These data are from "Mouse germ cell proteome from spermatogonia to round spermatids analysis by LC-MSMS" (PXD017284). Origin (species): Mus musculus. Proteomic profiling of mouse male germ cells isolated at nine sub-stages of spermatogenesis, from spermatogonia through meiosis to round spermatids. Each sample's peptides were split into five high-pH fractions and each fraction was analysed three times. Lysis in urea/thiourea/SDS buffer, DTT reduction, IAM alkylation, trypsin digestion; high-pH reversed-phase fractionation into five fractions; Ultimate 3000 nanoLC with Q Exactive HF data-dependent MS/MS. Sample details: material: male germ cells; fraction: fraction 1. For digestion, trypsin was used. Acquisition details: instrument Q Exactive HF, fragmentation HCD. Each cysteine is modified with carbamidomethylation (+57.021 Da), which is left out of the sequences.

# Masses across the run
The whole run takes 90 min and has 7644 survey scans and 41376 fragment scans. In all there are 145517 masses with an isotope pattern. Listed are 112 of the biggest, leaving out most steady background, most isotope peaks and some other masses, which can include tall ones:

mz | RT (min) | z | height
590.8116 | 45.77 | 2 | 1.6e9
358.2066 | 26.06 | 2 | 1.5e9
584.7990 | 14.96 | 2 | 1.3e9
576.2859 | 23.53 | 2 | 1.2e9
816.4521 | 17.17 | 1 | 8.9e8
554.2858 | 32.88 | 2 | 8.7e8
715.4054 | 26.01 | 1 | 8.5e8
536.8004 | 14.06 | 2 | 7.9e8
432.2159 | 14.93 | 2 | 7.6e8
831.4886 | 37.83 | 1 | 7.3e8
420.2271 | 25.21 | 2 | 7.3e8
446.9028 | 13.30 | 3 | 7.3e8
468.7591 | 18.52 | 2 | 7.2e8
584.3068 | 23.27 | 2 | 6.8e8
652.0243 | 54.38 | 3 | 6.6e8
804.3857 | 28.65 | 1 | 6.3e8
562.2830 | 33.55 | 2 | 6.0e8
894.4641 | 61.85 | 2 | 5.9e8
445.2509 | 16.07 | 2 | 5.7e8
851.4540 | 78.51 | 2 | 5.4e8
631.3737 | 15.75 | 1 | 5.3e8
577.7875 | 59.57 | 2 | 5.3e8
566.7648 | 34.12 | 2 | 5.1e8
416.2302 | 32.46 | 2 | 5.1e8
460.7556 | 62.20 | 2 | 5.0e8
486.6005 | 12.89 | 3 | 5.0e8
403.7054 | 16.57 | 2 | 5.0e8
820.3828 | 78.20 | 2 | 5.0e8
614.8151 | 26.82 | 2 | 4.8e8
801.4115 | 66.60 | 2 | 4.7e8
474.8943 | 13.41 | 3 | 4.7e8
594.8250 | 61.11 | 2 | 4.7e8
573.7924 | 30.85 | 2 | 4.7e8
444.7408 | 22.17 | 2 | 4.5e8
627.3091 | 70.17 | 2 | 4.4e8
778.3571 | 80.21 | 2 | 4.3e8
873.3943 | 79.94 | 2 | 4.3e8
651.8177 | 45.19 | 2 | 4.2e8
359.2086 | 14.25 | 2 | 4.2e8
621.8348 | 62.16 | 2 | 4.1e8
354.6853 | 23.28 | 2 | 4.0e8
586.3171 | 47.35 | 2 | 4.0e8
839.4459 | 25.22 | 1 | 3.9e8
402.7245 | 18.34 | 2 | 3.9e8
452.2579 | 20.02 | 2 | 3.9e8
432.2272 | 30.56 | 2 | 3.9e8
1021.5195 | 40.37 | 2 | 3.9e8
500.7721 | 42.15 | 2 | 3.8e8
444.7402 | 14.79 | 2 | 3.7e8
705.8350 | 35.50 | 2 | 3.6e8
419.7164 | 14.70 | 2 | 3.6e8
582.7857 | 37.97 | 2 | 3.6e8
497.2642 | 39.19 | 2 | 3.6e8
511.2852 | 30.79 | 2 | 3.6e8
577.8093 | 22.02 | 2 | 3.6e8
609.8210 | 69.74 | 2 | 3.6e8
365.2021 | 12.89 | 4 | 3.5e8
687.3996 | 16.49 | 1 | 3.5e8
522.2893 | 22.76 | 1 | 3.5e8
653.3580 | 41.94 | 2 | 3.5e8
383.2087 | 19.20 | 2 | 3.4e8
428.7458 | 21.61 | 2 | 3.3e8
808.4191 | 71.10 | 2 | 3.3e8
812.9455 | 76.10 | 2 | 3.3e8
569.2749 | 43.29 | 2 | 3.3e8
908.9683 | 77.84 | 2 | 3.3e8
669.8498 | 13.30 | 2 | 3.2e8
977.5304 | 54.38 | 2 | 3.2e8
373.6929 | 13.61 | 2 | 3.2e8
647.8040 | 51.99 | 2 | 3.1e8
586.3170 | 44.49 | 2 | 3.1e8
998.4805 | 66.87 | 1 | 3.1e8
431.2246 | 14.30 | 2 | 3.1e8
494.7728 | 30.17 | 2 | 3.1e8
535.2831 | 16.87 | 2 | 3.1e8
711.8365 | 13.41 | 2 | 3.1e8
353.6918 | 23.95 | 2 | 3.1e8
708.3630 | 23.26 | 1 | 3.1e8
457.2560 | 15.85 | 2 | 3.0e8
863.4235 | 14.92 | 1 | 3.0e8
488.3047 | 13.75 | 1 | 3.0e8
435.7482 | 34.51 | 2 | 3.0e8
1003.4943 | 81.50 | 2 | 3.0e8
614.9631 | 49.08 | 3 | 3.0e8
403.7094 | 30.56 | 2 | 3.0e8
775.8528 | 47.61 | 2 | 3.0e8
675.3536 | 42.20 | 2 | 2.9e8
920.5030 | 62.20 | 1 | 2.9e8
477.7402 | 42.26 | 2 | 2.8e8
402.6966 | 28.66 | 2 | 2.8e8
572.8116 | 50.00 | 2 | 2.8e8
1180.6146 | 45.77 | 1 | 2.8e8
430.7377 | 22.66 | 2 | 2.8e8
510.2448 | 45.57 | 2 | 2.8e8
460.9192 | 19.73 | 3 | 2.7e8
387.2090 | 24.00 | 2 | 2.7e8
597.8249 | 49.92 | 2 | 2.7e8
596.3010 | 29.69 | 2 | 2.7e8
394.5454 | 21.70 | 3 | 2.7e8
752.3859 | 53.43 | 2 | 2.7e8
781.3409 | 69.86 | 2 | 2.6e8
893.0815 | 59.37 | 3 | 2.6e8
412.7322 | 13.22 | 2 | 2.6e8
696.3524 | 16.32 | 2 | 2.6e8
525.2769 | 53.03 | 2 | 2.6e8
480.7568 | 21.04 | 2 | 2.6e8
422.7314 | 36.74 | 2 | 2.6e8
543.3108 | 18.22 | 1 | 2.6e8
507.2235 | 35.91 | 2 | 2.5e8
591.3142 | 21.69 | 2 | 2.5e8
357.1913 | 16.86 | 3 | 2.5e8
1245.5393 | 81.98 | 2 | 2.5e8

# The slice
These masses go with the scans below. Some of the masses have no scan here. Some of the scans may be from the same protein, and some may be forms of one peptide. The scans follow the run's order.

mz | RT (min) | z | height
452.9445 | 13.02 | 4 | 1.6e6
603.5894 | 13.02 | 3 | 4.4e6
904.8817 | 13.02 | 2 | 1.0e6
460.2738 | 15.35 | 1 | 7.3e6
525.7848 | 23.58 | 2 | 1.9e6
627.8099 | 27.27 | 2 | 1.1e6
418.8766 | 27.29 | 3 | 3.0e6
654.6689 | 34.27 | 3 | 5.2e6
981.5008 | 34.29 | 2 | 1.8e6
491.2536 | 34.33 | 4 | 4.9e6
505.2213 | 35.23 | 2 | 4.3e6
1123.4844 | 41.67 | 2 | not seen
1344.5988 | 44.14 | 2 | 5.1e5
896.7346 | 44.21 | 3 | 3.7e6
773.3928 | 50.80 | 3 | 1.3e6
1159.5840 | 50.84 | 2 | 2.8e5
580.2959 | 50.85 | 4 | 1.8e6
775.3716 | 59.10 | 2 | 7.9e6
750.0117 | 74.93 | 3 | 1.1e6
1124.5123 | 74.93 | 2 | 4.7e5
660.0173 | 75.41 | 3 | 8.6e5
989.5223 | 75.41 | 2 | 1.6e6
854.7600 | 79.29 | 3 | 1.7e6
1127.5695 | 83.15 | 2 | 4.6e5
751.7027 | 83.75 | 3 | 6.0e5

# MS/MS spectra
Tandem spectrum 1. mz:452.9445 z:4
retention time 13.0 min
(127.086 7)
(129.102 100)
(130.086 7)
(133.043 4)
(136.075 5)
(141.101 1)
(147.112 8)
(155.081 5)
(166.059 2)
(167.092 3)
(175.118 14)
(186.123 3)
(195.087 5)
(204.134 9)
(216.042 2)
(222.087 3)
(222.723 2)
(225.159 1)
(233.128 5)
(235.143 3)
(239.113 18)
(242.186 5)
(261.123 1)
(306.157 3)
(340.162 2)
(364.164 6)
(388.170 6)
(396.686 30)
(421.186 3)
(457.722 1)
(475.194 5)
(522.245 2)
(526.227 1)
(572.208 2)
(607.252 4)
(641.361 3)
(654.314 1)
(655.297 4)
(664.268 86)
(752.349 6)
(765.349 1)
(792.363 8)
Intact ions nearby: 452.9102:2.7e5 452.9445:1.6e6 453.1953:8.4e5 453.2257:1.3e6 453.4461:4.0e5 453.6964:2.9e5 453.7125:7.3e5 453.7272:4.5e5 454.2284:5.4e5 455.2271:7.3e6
Interpreted peaks:
mz,ion
147.11,y1
204.13,y2
364.16,y3
239.11,b2
340.16,b3
526.23,b5
654.31,b6
457.72,b8++
522.25,b9++
129.10,y1-H2O
130.09,y1-NH3
186.12,y2-H2O
475.19,y4-NH3
133.04,imm. C(cam)
136.08,imm. Y
Best match: THTGEKPYECNQCGK
ID confidence: high, 95%
From: Predicted gene 6871 (Gm6871, L7N248) (or a close relative)
Likely co-fragmented peptide: IKGGEMDR, 2+, precursor 453.23. Ions: y1 175.12, b2 242.19, y3 421.19, y5 607.25, y6 664.27, y7 792.36

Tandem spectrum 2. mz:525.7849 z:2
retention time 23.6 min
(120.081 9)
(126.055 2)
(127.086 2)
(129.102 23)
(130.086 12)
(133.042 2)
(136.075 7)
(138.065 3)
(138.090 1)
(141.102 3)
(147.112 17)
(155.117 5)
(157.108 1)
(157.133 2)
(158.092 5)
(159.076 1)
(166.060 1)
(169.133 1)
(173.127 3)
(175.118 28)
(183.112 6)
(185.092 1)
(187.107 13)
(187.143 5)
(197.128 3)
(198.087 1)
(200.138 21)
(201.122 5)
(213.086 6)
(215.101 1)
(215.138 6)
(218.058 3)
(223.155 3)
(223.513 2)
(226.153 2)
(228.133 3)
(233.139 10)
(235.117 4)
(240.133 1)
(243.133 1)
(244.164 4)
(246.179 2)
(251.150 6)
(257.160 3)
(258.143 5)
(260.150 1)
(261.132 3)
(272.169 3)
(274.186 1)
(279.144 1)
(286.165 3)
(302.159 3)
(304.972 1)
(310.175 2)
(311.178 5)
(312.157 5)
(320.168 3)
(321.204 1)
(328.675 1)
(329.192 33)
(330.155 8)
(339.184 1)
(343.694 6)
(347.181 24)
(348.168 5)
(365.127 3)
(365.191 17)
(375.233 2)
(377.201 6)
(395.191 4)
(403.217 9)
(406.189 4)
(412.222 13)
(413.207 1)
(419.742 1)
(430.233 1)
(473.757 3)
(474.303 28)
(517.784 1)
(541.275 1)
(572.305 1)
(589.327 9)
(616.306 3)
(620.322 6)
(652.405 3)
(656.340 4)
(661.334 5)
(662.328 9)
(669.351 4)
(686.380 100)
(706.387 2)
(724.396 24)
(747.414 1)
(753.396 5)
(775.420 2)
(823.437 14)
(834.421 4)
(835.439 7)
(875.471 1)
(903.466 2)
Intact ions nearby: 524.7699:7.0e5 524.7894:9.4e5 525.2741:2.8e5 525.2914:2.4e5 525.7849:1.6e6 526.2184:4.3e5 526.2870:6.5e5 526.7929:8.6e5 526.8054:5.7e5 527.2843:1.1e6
Interpreted peaks:
mz,ion
175.12,y1
274.19,y2
375.23,y3
474.30,y4
589.33,y5
686.38,y6
343.69,y6++
823.44,y7
412.22,y7++
228.13,b2
365.19,b3
157.11,y1-H2O
158.09,y1-NH3
257.16,y2-NH3
572.31,y5-NH3
286.17,y5-H2O++
669.35,y6-NH3
403.22,y7-H2O++
347.18,b3-H2O
348.17,b3-NH3
200.14,a2
173.13,int(VT-CO)
183.11,int(VT-H2O)
185.09,int(PD-CO)
187.11,int(DV-CO)
201.12,int(VT)
213.09,int(PD)
215.10,int(DV)
223.16,int(LH-CO)
235.12,int(HP)
251.15,int(LH)
Best match: NLHPDVTVR
ID confidence: very high, 99%
From: S-phase kinase-associated protein 2 (Skp2, Q9Z0Z3)

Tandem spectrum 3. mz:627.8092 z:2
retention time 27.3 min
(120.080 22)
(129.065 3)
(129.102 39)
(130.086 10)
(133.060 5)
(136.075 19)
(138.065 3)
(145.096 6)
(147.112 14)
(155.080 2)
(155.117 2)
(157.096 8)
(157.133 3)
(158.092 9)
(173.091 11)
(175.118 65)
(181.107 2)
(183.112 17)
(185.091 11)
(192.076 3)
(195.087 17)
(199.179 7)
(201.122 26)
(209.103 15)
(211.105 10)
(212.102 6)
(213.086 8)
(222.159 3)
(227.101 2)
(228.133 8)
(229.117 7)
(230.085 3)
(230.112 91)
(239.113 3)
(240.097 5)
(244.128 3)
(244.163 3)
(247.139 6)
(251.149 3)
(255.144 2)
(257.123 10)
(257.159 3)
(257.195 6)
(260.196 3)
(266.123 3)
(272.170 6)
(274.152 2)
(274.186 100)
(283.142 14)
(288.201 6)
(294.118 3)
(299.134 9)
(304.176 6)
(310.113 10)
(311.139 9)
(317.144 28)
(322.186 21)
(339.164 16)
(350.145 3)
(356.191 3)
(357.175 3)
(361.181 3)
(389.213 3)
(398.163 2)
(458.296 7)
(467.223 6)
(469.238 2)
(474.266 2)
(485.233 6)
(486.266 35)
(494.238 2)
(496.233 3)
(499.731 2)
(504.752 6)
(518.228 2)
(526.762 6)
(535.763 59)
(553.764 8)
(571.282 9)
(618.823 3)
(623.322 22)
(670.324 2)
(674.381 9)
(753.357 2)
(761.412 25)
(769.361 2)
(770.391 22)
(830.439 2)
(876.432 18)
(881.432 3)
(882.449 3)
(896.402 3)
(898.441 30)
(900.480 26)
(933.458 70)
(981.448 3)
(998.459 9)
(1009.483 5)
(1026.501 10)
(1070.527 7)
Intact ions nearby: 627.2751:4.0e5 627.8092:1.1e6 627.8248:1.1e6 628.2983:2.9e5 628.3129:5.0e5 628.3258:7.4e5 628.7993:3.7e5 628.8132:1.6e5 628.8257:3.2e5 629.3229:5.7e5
Interpreted peaks:
mz,ion
175.12,y1
274.19,y2
389.21,y3
486.27,y4
623.32,y5
770.39,y6
898.44,y7
1026.50,y8
229.12,b2
357.18,b3
485.23,b4
769.36,b6
158.09,y1-NH3
257.16,y2-NH3
469.24,y4-NH3
1009.48,y8-NH3
504.75,y8-H2O++
211.11,b2-H2O
339.16,b3-H2O
467.22,b4-H2O
201.12,a2
350.15,int(HPD)
356.19,int(VQQ)
120.08,imm. F
Best match: EVQQFHPDVR
ID confidence: very high, 99%
From: Germinal-center associated nuclear protein (Mcm3ap, Q9WUU9)

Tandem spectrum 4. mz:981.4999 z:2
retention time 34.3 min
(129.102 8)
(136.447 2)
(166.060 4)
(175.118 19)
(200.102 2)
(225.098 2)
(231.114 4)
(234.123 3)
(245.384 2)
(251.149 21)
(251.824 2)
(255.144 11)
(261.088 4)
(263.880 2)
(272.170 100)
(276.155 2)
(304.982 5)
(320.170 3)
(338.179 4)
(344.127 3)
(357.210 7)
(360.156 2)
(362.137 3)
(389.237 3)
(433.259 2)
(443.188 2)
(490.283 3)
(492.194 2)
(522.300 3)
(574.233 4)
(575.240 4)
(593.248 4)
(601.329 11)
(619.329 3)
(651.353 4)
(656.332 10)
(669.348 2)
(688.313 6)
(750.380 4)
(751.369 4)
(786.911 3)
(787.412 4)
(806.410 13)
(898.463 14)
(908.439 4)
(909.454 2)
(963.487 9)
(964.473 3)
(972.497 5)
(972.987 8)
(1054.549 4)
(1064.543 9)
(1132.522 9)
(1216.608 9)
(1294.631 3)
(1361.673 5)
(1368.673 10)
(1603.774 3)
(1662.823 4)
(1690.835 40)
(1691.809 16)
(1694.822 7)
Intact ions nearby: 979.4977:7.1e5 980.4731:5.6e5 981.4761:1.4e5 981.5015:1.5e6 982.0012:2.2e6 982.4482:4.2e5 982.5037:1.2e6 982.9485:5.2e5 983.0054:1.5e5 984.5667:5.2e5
Interpreted peaks:
mz,ion
175.12,y1
272.17,y2
601.33,y5
898.46,y8
1054.55,y9
656.33,y12++
251.15,b2
338.18,b3
522.30,b5
651.35,b6
908.44,b9
1064.54,b10
1361.67,b13
1690.84,b16
255.14,y2-NH3
1294.63,y12-NH3
1694.82,y16-NH3
320.17,b3-H2O
433.26,b4-H2O
972.50,prec-H2O++
972.99,prec-NH3++
225.10,int(HS)
Best match: IHSLAEGAERPAEISEPR
ID confidence: very high, 99%
From: Large ribosomal subunit protein uL4m (Mrpl4, Q9DCU6)

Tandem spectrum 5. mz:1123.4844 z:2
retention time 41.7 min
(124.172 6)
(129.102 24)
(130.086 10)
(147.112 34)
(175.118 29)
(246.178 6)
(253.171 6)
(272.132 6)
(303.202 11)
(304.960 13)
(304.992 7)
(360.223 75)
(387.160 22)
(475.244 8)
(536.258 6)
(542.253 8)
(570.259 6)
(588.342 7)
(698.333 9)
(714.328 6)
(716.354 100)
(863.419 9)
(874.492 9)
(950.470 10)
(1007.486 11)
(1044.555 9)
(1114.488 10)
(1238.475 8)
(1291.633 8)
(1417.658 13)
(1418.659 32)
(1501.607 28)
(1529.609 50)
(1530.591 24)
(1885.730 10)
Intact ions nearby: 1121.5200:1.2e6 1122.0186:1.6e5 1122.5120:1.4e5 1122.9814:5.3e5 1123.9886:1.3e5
Interpreted peaks:
mz,ion
147.11,y1
246.18,y2
303.20,y3
360.22,y4
475.24,y5
716.35,y8
863.42,y9
950.47,y10
1007.49,y11
698.33,y15++
272.13,b2
387.16,b3
1238.48,b11
1529.61,b14
1885.73,b18
129.10,y1-H2O
130.09,y1-NH3
1501.61,a14
1114.49,prec-NH3++
Best match: RDDECSSTSSLGSFPGSDGGVK picked at isotope +1
ID confidence: very high, 99%
From: Ubiquitin carboxyl-terminal hydrolase 4 (Usp4, P35123)

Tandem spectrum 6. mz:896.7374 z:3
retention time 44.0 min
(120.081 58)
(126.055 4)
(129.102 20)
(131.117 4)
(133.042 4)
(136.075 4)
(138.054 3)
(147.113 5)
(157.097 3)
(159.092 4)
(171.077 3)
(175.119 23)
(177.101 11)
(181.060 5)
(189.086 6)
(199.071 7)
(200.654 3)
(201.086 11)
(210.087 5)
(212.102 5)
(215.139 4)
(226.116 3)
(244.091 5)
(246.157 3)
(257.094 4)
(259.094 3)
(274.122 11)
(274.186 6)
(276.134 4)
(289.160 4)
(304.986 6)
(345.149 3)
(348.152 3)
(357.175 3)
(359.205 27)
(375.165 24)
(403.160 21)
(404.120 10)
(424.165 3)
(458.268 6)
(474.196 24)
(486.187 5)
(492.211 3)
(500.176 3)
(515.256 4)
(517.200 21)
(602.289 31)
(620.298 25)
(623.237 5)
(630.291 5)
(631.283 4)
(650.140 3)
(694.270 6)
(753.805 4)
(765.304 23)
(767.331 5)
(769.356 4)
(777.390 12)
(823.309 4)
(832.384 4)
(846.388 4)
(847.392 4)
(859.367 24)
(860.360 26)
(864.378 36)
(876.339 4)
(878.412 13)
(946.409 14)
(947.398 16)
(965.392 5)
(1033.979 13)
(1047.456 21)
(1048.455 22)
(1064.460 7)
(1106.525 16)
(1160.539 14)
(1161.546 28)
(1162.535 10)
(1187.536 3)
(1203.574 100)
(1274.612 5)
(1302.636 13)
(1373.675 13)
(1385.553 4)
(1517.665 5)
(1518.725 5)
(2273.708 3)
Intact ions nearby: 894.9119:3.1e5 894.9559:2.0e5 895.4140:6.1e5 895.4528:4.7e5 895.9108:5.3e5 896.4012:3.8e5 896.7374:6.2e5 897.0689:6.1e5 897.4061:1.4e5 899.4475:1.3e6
Interpreted peaks:
mz,ion
175.12,y1
359.21,y3
458.27,y4
777.39,y7
1106.53,y11
1203.57,y12
602.29,y12++
1302.64,y13
1373.68,y14
1033.98,y21++
492.21,b5
1385.55,b14
199.07,b2-H2O
403.16,b4-H2O
474.20,b5-H2O
947.40,b20-NH3++
189.09,a2
201.09,int(AE)
212.10,int(PGG)
276.13,int(GFA)
348.15,int(FAE)
623.24,int(PGESDH)
120.08,imm. F
Best match: ESGFAEPGESDHAAVPGGSQSTMVPSR picked at isotope +1
ID confidence: high, 90%
From: Germinal-center associated nuclear protein (Mcm3ap, Q9WUU9)

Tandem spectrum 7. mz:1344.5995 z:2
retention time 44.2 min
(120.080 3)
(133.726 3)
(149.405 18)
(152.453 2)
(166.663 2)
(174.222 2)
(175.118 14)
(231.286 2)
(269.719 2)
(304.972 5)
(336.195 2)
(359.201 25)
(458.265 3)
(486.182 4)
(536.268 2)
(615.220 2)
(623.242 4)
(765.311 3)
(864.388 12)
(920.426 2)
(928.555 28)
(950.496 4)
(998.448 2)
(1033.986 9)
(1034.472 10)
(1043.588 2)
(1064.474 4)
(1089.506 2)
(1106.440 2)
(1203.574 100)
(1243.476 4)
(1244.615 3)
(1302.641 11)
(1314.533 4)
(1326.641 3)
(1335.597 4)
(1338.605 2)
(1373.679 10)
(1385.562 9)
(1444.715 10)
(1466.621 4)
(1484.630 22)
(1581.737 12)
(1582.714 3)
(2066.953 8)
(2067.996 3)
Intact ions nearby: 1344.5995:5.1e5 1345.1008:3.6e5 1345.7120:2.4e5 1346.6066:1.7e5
Interpreted peaks:
mz,ion
175.12,y1
359.20,y3
458.27,y4
1203.57,y12
1302.64,y13
1373.68,y14
1444.72,y15
2066.95,y21
1033.99,y21++
1106.44,b11
1243.48,b12
1314.53,b13
1385.56,b14
1484.63,b15
1089.51,y11-NH3
1466.62,b15-H2O
1335.60,prec-NH3++
486.18,int(PGESD)
623.24,int(PGESDH)
120.08,imm. F
Best match: ESGFAEPGESDHAAVPGGSQSTMVPSR picked at isotope +1
ID confidence: high, 90%
From: Germinal-center associated nuclear protein (Mcm3ap, Q9WUU9)

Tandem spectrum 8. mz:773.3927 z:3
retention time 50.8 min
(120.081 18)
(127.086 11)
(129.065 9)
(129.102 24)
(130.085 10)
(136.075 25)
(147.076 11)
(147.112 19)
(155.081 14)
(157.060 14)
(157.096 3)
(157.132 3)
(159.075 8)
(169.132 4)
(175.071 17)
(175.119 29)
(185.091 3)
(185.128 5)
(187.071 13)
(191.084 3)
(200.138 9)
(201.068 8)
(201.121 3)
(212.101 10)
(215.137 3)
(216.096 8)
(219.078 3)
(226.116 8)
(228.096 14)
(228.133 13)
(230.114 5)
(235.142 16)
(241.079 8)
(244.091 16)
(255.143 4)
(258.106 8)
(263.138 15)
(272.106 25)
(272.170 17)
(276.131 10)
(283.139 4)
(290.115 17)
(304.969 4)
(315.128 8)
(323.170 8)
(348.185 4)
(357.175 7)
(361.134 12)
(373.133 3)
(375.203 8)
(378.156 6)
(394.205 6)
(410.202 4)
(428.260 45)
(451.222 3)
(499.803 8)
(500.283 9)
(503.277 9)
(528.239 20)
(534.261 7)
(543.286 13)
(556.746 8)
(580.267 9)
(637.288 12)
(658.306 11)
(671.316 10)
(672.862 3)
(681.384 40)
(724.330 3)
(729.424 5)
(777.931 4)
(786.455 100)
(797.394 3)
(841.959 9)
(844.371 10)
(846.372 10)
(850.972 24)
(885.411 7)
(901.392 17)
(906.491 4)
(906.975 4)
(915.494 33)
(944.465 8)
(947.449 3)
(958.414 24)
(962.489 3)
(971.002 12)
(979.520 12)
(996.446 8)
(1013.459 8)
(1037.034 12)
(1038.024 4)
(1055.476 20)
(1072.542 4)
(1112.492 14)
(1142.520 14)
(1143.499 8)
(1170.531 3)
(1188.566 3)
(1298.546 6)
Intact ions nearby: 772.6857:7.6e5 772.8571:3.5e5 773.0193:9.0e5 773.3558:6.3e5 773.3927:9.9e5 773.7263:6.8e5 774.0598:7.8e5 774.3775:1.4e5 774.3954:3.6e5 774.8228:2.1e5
Interpreted peaks:
mz,ion
175.12,y1
729.42,y7
499.80,y9++
681.38,y12++
786.46,y14++
850.97,y15++
915.49,y16++
979.52,y17++
1037.03,y18++
175.07,b2
361.13,b4
777.93,y14-NH3++
841.96,y15-H2O++
906.49,y16-H2O++
906.98,y16-NH3++
971.00,y17-NH3++
157.06,b2-H2O
228.10,b3-H2O
147.08,a2
315.13,int(ADQ)
373.13,int(DQE)
Best match: SSADQEEPLPHELRPSAVLSR
ID confidence: very high, 99%
From: Germinal-center associated nuclear protein (Mcm3ap, Q9WUU9)

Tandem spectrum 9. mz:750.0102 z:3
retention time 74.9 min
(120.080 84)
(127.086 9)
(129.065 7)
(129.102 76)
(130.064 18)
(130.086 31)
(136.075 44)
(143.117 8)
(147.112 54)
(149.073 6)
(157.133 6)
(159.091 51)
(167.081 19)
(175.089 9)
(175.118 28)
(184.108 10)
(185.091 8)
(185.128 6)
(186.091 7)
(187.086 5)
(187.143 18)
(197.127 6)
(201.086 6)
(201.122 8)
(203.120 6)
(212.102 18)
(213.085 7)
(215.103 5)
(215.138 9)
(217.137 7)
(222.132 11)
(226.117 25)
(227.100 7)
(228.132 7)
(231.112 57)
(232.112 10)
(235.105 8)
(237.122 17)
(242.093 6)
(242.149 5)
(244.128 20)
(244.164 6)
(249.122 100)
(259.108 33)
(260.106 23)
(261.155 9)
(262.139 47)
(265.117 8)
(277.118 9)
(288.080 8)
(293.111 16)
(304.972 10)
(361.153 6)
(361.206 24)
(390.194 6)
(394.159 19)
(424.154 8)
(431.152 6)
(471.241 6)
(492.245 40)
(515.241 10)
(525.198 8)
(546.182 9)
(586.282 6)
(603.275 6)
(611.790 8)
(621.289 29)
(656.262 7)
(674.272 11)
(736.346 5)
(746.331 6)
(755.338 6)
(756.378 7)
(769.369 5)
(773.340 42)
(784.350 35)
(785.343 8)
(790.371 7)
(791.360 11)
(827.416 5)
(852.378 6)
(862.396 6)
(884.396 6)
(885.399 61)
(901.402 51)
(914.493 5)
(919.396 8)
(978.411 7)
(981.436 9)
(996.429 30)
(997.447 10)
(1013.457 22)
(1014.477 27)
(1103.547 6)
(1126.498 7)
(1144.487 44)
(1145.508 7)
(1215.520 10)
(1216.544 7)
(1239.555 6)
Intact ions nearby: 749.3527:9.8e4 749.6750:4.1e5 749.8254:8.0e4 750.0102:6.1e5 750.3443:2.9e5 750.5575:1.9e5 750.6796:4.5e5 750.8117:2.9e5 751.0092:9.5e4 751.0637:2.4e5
Interpreted peaks:
mz,ion
147.11,y1
262.14,y2
361.21,y3
492.25,y4
621.29,y5
784.35,y6
885.40,y7
1013.46,y8
1144.49,y9
1215.52,y10
277.12,b2
791.36,b7
1103.55,b10
129.10,y1-H2O
130.09,y1-NH3
244.13,y2-H2O
603.28,y5-H2O
996.43,y8-NH3
1126.50,y9-H2O
769.37,y13-H2O++
259.11,b2-H2O
431.15,b4-H2O
546.18,b5-H2O
674.27,b6-H2O
773.34,b7-H2O
901.40,b8-H2O
1014.48,b9-H2O
1216.54,b11-H2O
249.12,a2
157.13,int(LA-CO)
185.13,int(LA)
215.10,int(VD)
228.13,int(VQ)
232.11,int(MQ-CO)
237.12,int(TY-CO)
242.15,int(QL)
260.11,int(MQ)
265.12,int(TY)
288.08,int(GDD)
293.11,int(YE)
361.15,int(MQT)
394.16,int(TYE)
424.15,int(YEM)
525.20,int(TYEM)
120.08,imm. F
136.08,imm. Y
Best match: EFGDDKVQLAMQTYEMVDK picked at isotope +1
ID confidence: very high, 99%
From: Inhibitor of growth protein 4 (Ing4, Q8C0D7)

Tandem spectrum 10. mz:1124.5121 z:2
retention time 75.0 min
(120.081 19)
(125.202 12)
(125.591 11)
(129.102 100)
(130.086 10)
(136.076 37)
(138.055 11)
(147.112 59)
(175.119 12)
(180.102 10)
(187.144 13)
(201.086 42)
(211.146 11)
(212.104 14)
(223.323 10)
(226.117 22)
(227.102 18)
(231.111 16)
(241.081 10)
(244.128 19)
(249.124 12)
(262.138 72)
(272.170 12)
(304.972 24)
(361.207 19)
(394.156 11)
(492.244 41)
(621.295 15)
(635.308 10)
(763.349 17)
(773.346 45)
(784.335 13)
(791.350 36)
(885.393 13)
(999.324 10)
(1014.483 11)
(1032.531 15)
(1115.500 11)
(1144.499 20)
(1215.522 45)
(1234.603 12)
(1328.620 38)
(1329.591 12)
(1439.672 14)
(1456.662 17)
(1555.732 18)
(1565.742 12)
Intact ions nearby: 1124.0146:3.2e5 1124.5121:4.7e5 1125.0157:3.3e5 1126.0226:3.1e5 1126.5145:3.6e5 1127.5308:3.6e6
Interpreted peaks:
mz,ion
147.11,y1
262.14,y2
361.21,y3
492.24,y4
621.30,y5
784.34,y6
885.39,y7
1144.50,y9
1215.52,y10
1328.62,y11
1456.66,y12
1555.73,y13
791.35,b7
129.10,y1-H2O
130.09,y1-NH3
244.13,y2-H2O
1439.67,y12-NH3
773.35,b7-H2O
1014.48,b9-H2O
249.12,a2
1115.50,prec-NH3++
394.16,int(TYE)
120.08,imm. F
136.08,imm. Y
Best match: EFGDDKVQLAMQTYEMVDK picked at isotope +1
ID confidence: very high, 99%
From: Inhibitor of growth protein 4 (Ing4, Q8C0D7)

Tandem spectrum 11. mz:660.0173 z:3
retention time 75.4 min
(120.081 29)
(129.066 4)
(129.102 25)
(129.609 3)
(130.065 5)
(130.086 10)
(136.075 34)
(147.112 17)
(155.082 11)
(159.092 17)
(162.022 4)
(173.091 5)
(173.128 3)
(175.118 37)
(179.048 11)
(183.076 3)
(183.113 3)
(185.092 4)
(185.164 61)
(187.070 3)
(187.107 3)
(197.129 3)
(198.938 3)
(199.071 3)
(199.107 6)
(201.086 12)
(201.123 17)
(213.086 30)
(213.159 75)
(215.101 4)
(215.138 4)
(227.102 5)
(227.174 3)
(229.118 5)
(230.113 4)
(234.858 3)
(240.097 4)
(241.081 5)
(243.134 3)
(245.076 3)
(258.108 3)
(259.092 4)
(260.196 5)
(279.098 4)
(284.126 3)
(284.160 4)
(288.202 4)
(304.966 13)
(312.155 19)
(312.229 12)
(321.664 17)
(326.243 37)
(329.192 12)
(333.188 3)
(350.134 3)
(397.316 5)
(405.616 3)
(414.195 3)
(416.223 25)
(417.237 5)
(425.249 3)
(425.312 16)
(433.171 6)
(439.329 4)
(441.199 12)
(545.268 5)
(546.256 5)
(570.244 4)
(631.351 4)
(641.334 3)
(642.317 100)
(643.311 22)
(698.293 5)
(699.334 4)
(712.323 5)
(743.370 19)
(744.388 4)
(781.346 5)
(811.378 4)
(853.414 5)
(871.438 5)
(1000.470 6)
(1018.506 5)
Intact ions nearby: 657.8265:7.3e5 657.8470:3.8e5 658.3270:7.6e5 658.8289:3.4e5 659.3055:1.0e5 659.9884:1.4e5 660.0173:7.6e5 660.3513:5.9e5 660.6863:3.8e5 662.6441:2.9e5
Interpreted peaks:
mz,ion
175.12,y1
329.19,y3
416.22,y4
545.27,y5
642.32,y6
321.66,y6++
743.37,y7
871.44,y8
1000.47,y9
213.16,b2
326.24,b3
425.31,b4
853.41,y8-H2O
712.32,y13-NH3++
185.16,a2
397.32,a4
155.08,int(PG)
185.09,int(SP)
187.11,int(DV-CO)
199.11,int(TP)
201.12,int(VE-CO)
213.09,int(PD)
215.10,int(DV)
227.10,int(PE)
229.12,int(VE)
230.11,int(QT)
240.10,int(EQ-H2O)
241.08,int(EE-H2O)
258.11,int(EQ)
259.09,int(EE)
312.16,int(PDV)
312.23,int(VLV)
441.20,int(PDVE)
570.24,int(PDVEE)
Best match: LVLVLPDVEEQTPESPGR
ID confidence: very high, 99%
From: Germinal-center associated nuclear protein (Mcm3ap, Q9WUU9)

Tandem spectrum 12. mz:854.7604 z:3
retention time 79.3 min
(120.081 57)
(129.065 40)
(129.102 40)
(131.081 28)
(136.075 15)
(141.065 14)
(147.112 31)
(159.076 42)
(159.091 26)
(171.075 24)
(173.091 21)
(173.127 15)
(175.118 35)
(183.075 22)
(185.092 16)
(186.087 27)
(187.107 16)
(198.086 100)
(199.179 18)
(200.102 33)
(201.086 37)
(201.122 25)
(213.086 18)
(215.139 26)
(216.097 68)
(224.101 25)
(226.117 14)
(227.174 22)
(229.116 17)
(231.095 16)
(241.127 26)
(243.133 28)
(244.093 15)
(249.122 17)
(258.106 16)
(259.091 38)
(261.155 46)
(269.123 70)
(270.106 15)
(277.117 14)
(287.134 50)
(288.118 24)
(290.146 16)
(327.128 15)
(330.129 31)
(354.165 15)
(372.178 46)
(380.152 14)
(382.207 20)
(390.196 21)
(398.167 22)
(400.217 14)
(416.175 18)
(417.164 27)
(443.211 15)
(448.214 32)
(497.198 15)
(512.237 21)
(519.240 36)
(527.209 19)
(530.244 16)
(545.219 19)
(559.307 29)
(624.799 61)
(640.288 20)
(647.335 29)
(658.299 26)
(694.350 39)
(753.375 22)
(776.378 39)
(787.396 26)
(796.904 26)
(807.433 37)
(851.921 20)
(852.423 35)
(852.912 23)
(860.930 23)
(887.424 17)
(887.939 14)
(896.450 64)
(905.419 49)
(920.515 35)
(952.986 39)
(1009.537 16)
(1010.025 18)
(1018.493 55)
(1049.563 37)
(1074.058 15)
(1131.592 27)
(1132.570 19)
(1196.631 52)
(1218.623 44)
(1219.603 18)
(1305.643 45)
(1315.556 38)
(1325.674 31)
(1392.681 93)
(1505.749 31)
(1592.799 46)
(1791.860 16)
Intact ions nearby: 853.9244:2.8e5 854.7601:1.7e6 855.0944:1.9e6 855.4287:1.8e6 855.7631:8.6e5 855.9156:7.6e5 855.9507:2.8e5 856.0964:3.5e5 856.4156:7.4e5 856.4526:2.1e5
Interpreted peaks:
mz,ion
147.11,y1
261.16,y2
131.08,y2++
390.20,y3
519.24,y4
647.34,y5
776.38,y6
905.42,y7
1018.49,y8
1131.59,y9
1218.62,y10
1305.64,y11
1392.68,y12
1505.75,y13
753.38,y13++
1592.80,y14
796.90,y14++
860.93,y15++
896.45,y16++
952.99,y17++
1009.54,y18++
1074.06,y19++
129.07,b2
216.10,b3
287.13,b4
416.18,b5
545.22,b6
658.30,b7
129.10,y1-H2O
851.92,y15-H2O++
852.42,y15-NH3++
887.94,y16-NH3++
198.09,b3-H2O
269.12,b4-H2O
398.17,b5-H2O
527.21,b6-H2O
640.29,b7-H2O
141.07,int(AS-H2O)
159.08,int(AS)
173.09,int(AE-CO)
173.13,int(SL-CO)
183.08,int(AE-H2O)
199.18,int(LL-CO)
200.10,int(AQ)
201.09,int(AE)
201.12,int(SL)
215.14,int(EL-CO)
227.17,int(LL)
231.10,int(EE-CO)
243.13,int(EL)
244.09,int(EN)
259.09,int(EE)
270.11,int(SAE-H2O)
288.12,int(SAE)
330.13,int(AEE)
354.17,int(EEL-H2O)
372.18,int(EEL)
400.22,int(LAQS)
443.21,int(AEEL)
Best match: GASAEELLAQSLSSSLLEEKEENK
ID confidence: very high, 99%
From: Germinal-center associated nuclear protein (Mcm3ap, Q9WUU9)

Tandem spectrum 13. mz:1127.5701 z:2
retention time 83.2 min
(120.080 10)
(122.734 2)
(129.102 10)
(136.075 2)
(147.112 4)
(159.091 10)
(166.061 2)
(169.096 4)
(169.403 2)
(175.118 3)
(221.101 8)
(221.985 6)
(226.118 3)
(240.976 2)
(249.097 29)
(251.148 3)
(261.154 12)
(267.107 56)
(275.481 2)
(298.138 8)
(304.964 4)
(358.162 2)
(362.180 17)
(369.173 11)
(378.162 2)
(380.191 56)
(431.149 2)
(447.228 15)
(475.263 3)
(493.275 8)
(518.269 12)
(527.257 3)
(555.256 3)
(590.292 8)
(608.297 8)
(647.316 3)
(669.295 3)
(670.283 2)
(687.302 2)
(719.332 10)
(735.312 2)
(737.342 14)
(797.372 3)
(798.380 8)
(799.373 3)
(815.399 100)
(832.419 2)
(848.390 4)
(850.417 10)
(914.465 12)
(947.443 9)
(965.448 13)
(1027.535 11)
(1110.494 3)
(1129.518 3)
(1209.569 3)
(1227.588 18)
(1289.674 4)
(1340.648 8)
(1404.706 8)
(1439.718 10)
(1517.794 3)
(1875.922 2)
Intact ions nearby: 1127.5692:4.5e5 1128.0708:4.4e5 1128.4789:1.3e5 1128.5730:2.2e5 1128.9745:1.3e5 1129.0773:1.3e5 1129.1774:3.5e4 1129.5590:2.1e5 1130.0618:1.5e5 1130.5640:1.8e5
Interpreted peaks:
mz,ion
147.11,y1
261.15,y2
447.23,y3
518.27,y4
647.32,y5
815.40,y7
914.47,y8
1027.54,y9
1289.67,y11
1404.71,y12
1517.79,y13
267.11,b2
380.19,b3
493.28,b4
608.30,b5
737.34,b6
850.42,b7
965.45,b8
1227.59,b10
1340.65,b11
1439.72,b12
129.10,y1-H2O
798.38,y7-NH3
249.10,b2-H2O
362.18,b3-H2O
475.26,b4-H2O
590.29,b5-H2O
719.33,b6-H2O
832.42,b7-H2O
947.44,b8-H2O
1110.49,b9-H2O
1209.57,b10-H2O
169.10,int(PA)
251.15,int(HL)
298.14,int(PAE)
369.17,int(PAEA)
378.16,int(DYV)
555.26,int(PAEAW)
669.30,int(PAEAWN)
136.08,imm. Y
159.09,imm. W
Best match: EHLIDELDYVLVPAEAWNK
ID confidence: very high, 99%
From: Ubiquitin carboxyl-terminal hydrolase 4 (Usp4, P35123)

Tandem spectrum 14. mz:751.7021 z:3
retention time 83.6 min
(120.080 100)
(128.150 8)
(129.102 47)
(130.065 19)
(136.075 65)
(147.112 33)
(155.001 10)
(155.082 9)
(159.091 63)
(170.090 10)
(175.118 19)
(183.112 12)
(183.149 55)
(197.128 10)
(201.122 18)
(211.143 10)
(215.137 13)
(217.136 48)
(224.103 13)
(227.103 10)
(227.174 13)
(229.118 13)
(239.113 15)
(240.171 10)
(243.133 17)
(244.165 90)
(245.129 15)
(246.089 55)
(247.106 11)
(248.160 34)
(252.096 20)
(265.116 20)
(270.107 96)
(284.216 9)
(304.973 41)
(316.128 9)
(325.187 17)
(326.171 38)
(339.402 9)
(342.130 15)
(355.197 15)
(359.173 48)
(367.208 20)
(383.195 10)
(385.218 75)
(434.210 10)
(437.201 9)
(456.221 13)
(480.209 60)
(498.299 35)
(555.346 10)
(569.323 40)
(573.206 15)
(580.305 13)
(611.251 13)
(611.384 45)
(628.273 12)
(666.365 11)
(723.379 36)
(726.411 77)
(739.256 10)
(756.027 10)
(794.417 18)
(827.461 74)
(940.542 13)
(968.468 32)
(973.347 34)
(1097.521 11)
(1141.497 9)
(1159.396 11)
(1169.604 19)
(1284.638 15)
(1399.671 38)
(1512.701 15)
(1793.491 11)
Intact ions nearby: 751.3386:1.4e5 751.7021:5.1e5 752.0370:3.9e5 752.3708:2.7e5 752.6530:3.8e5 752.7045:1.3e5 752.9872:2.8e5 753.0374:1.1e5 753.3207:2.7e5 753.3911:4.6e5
Interpreted peaks:
mz,ion
147.11,y1
248.16,y2
385.22,y3
498.30,y4
611.38,y5
726.41,y6
827.46,y7
940.54,y8
1169.60,y11
1284.64,y12
1399.67,y13
270.11,b3
383.20,b4
628.27,b6
129.10,y1-H2O
367.21,y3-H2O
355.20,y6-NH3++
252.10,b3-H2O
480.21,b5-NH3
611.25,b6-NH3
325.19,int(PLN)
359.17,int(LNM)
Best match: DGPLNMILDDGGDLTN(deam)LIHTK
ID confidence: very high, 99%
From: Adenosylhomocysteinase (Ahcy, P50247)

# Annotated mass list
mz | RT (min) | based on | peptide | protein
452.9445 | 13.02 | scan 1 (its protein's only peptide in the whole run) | THTGEKPYECNQCGK | Predicted gene 6871 (L7N248) (or a close relative) (rests on one peptide)
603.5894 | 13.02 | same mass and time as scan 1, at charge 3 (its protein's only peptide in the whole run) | THTGEKPYECNQCGK | Predicted gene 6871 (L7N248) (or a close relative) (rests on one peptide)
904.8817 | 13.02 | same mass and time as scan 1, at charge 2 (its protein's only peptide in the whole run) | THTGEKPYECNQCGK | Predicted gene 6871 (L7N248) (or a close relative) (rests on one peptide)
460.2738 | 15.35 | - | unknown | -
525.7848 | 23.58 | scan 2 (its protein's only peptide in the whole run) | NLHPDVTVR | Skp2 (rests on one peptide)
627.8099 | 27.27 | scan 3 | EVQQFHPDVR | Mcm3ap
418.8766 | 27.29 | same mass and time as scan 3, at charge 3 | EVQQFHPDVR | Mcm3ap
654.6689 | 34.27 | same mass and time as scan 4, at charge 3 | IHSLAEGAERPAEISEPR | Mrpl4
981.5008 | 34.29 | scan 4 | IHSLAEGAERPAEISEPR | Mrpl4
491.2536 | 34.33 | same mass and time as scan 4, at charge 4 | IHSLAEGAERPAEISEPR | Mrpl4
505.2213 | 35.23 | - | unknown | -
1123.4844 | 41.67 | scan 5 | RDDECSSTSSLGSFPGSDGGVK picked at isotope +1 | Usp4
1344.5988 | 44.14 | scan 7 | ESGFAEPGESDHAAVPGGSQSTMVPSR picked at isotope +1 | Mcm3ap
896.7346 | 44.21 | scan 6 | ESGFAEPGESDHAAVPGGSQSTMVPSR picked at isotope +1 | Mcm3ap
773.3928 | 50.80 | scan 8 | SSADQEEPLPHELRPSAVLSR | Mcm3ap
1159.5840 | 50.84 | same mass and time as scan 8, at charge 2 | SSADQEEPLPHELRPSAVLSR | Mcm3ap
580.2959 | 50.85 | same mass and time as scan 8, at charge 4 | SSADQEEPLPHELRPSAVLSR | Mcm3ap
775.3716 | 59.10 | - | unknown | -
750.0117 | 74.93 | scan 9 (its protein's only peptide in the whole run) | EFGDDKVQLAMQTYEMVDK picked at isotope +1 | Ing4 (rests on one peptide)
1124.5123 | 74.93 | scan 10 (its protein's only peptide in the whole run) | EFGDDKVQLAMQTYEMVDK picked at isotope +1 | Ing4 (rests on one peptide)
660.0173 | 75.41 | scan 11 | LVLVLPDVEEQTPESPGR | Mcm3ap
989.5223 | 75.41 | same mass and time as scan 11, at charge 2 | LVLVLPDVEEQTPESPGR | Mcm3ap
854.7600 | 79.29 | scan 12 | GASAEELLAQSLSSSLLEEKEENK | Mcm3ap
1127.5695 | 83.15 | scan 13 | EHLIDELDYVLVPAEAWNK | Usp4
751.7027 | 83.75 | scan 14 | DGPLNMILDDGGDLTN(deam)LIHTK | Ahcy

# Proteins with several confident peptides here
- Scans 3, 6, 7, 8, 11 and 12: 5 peptides of Germinal-center associated nuclear protein (Mcm3ap, Q9WUU9). These scans cover residues 357-383, 672-692, 816-825, 1354-1371 and 1845-1868 of its 1971 residues.
- Scans 5 and 13: 2 peptides of Ubiquitin carboxyl-terminal hydrolase 4 (Usp4, P35123). These scans cover residues 85-103 and 922-943 of its 962 residues.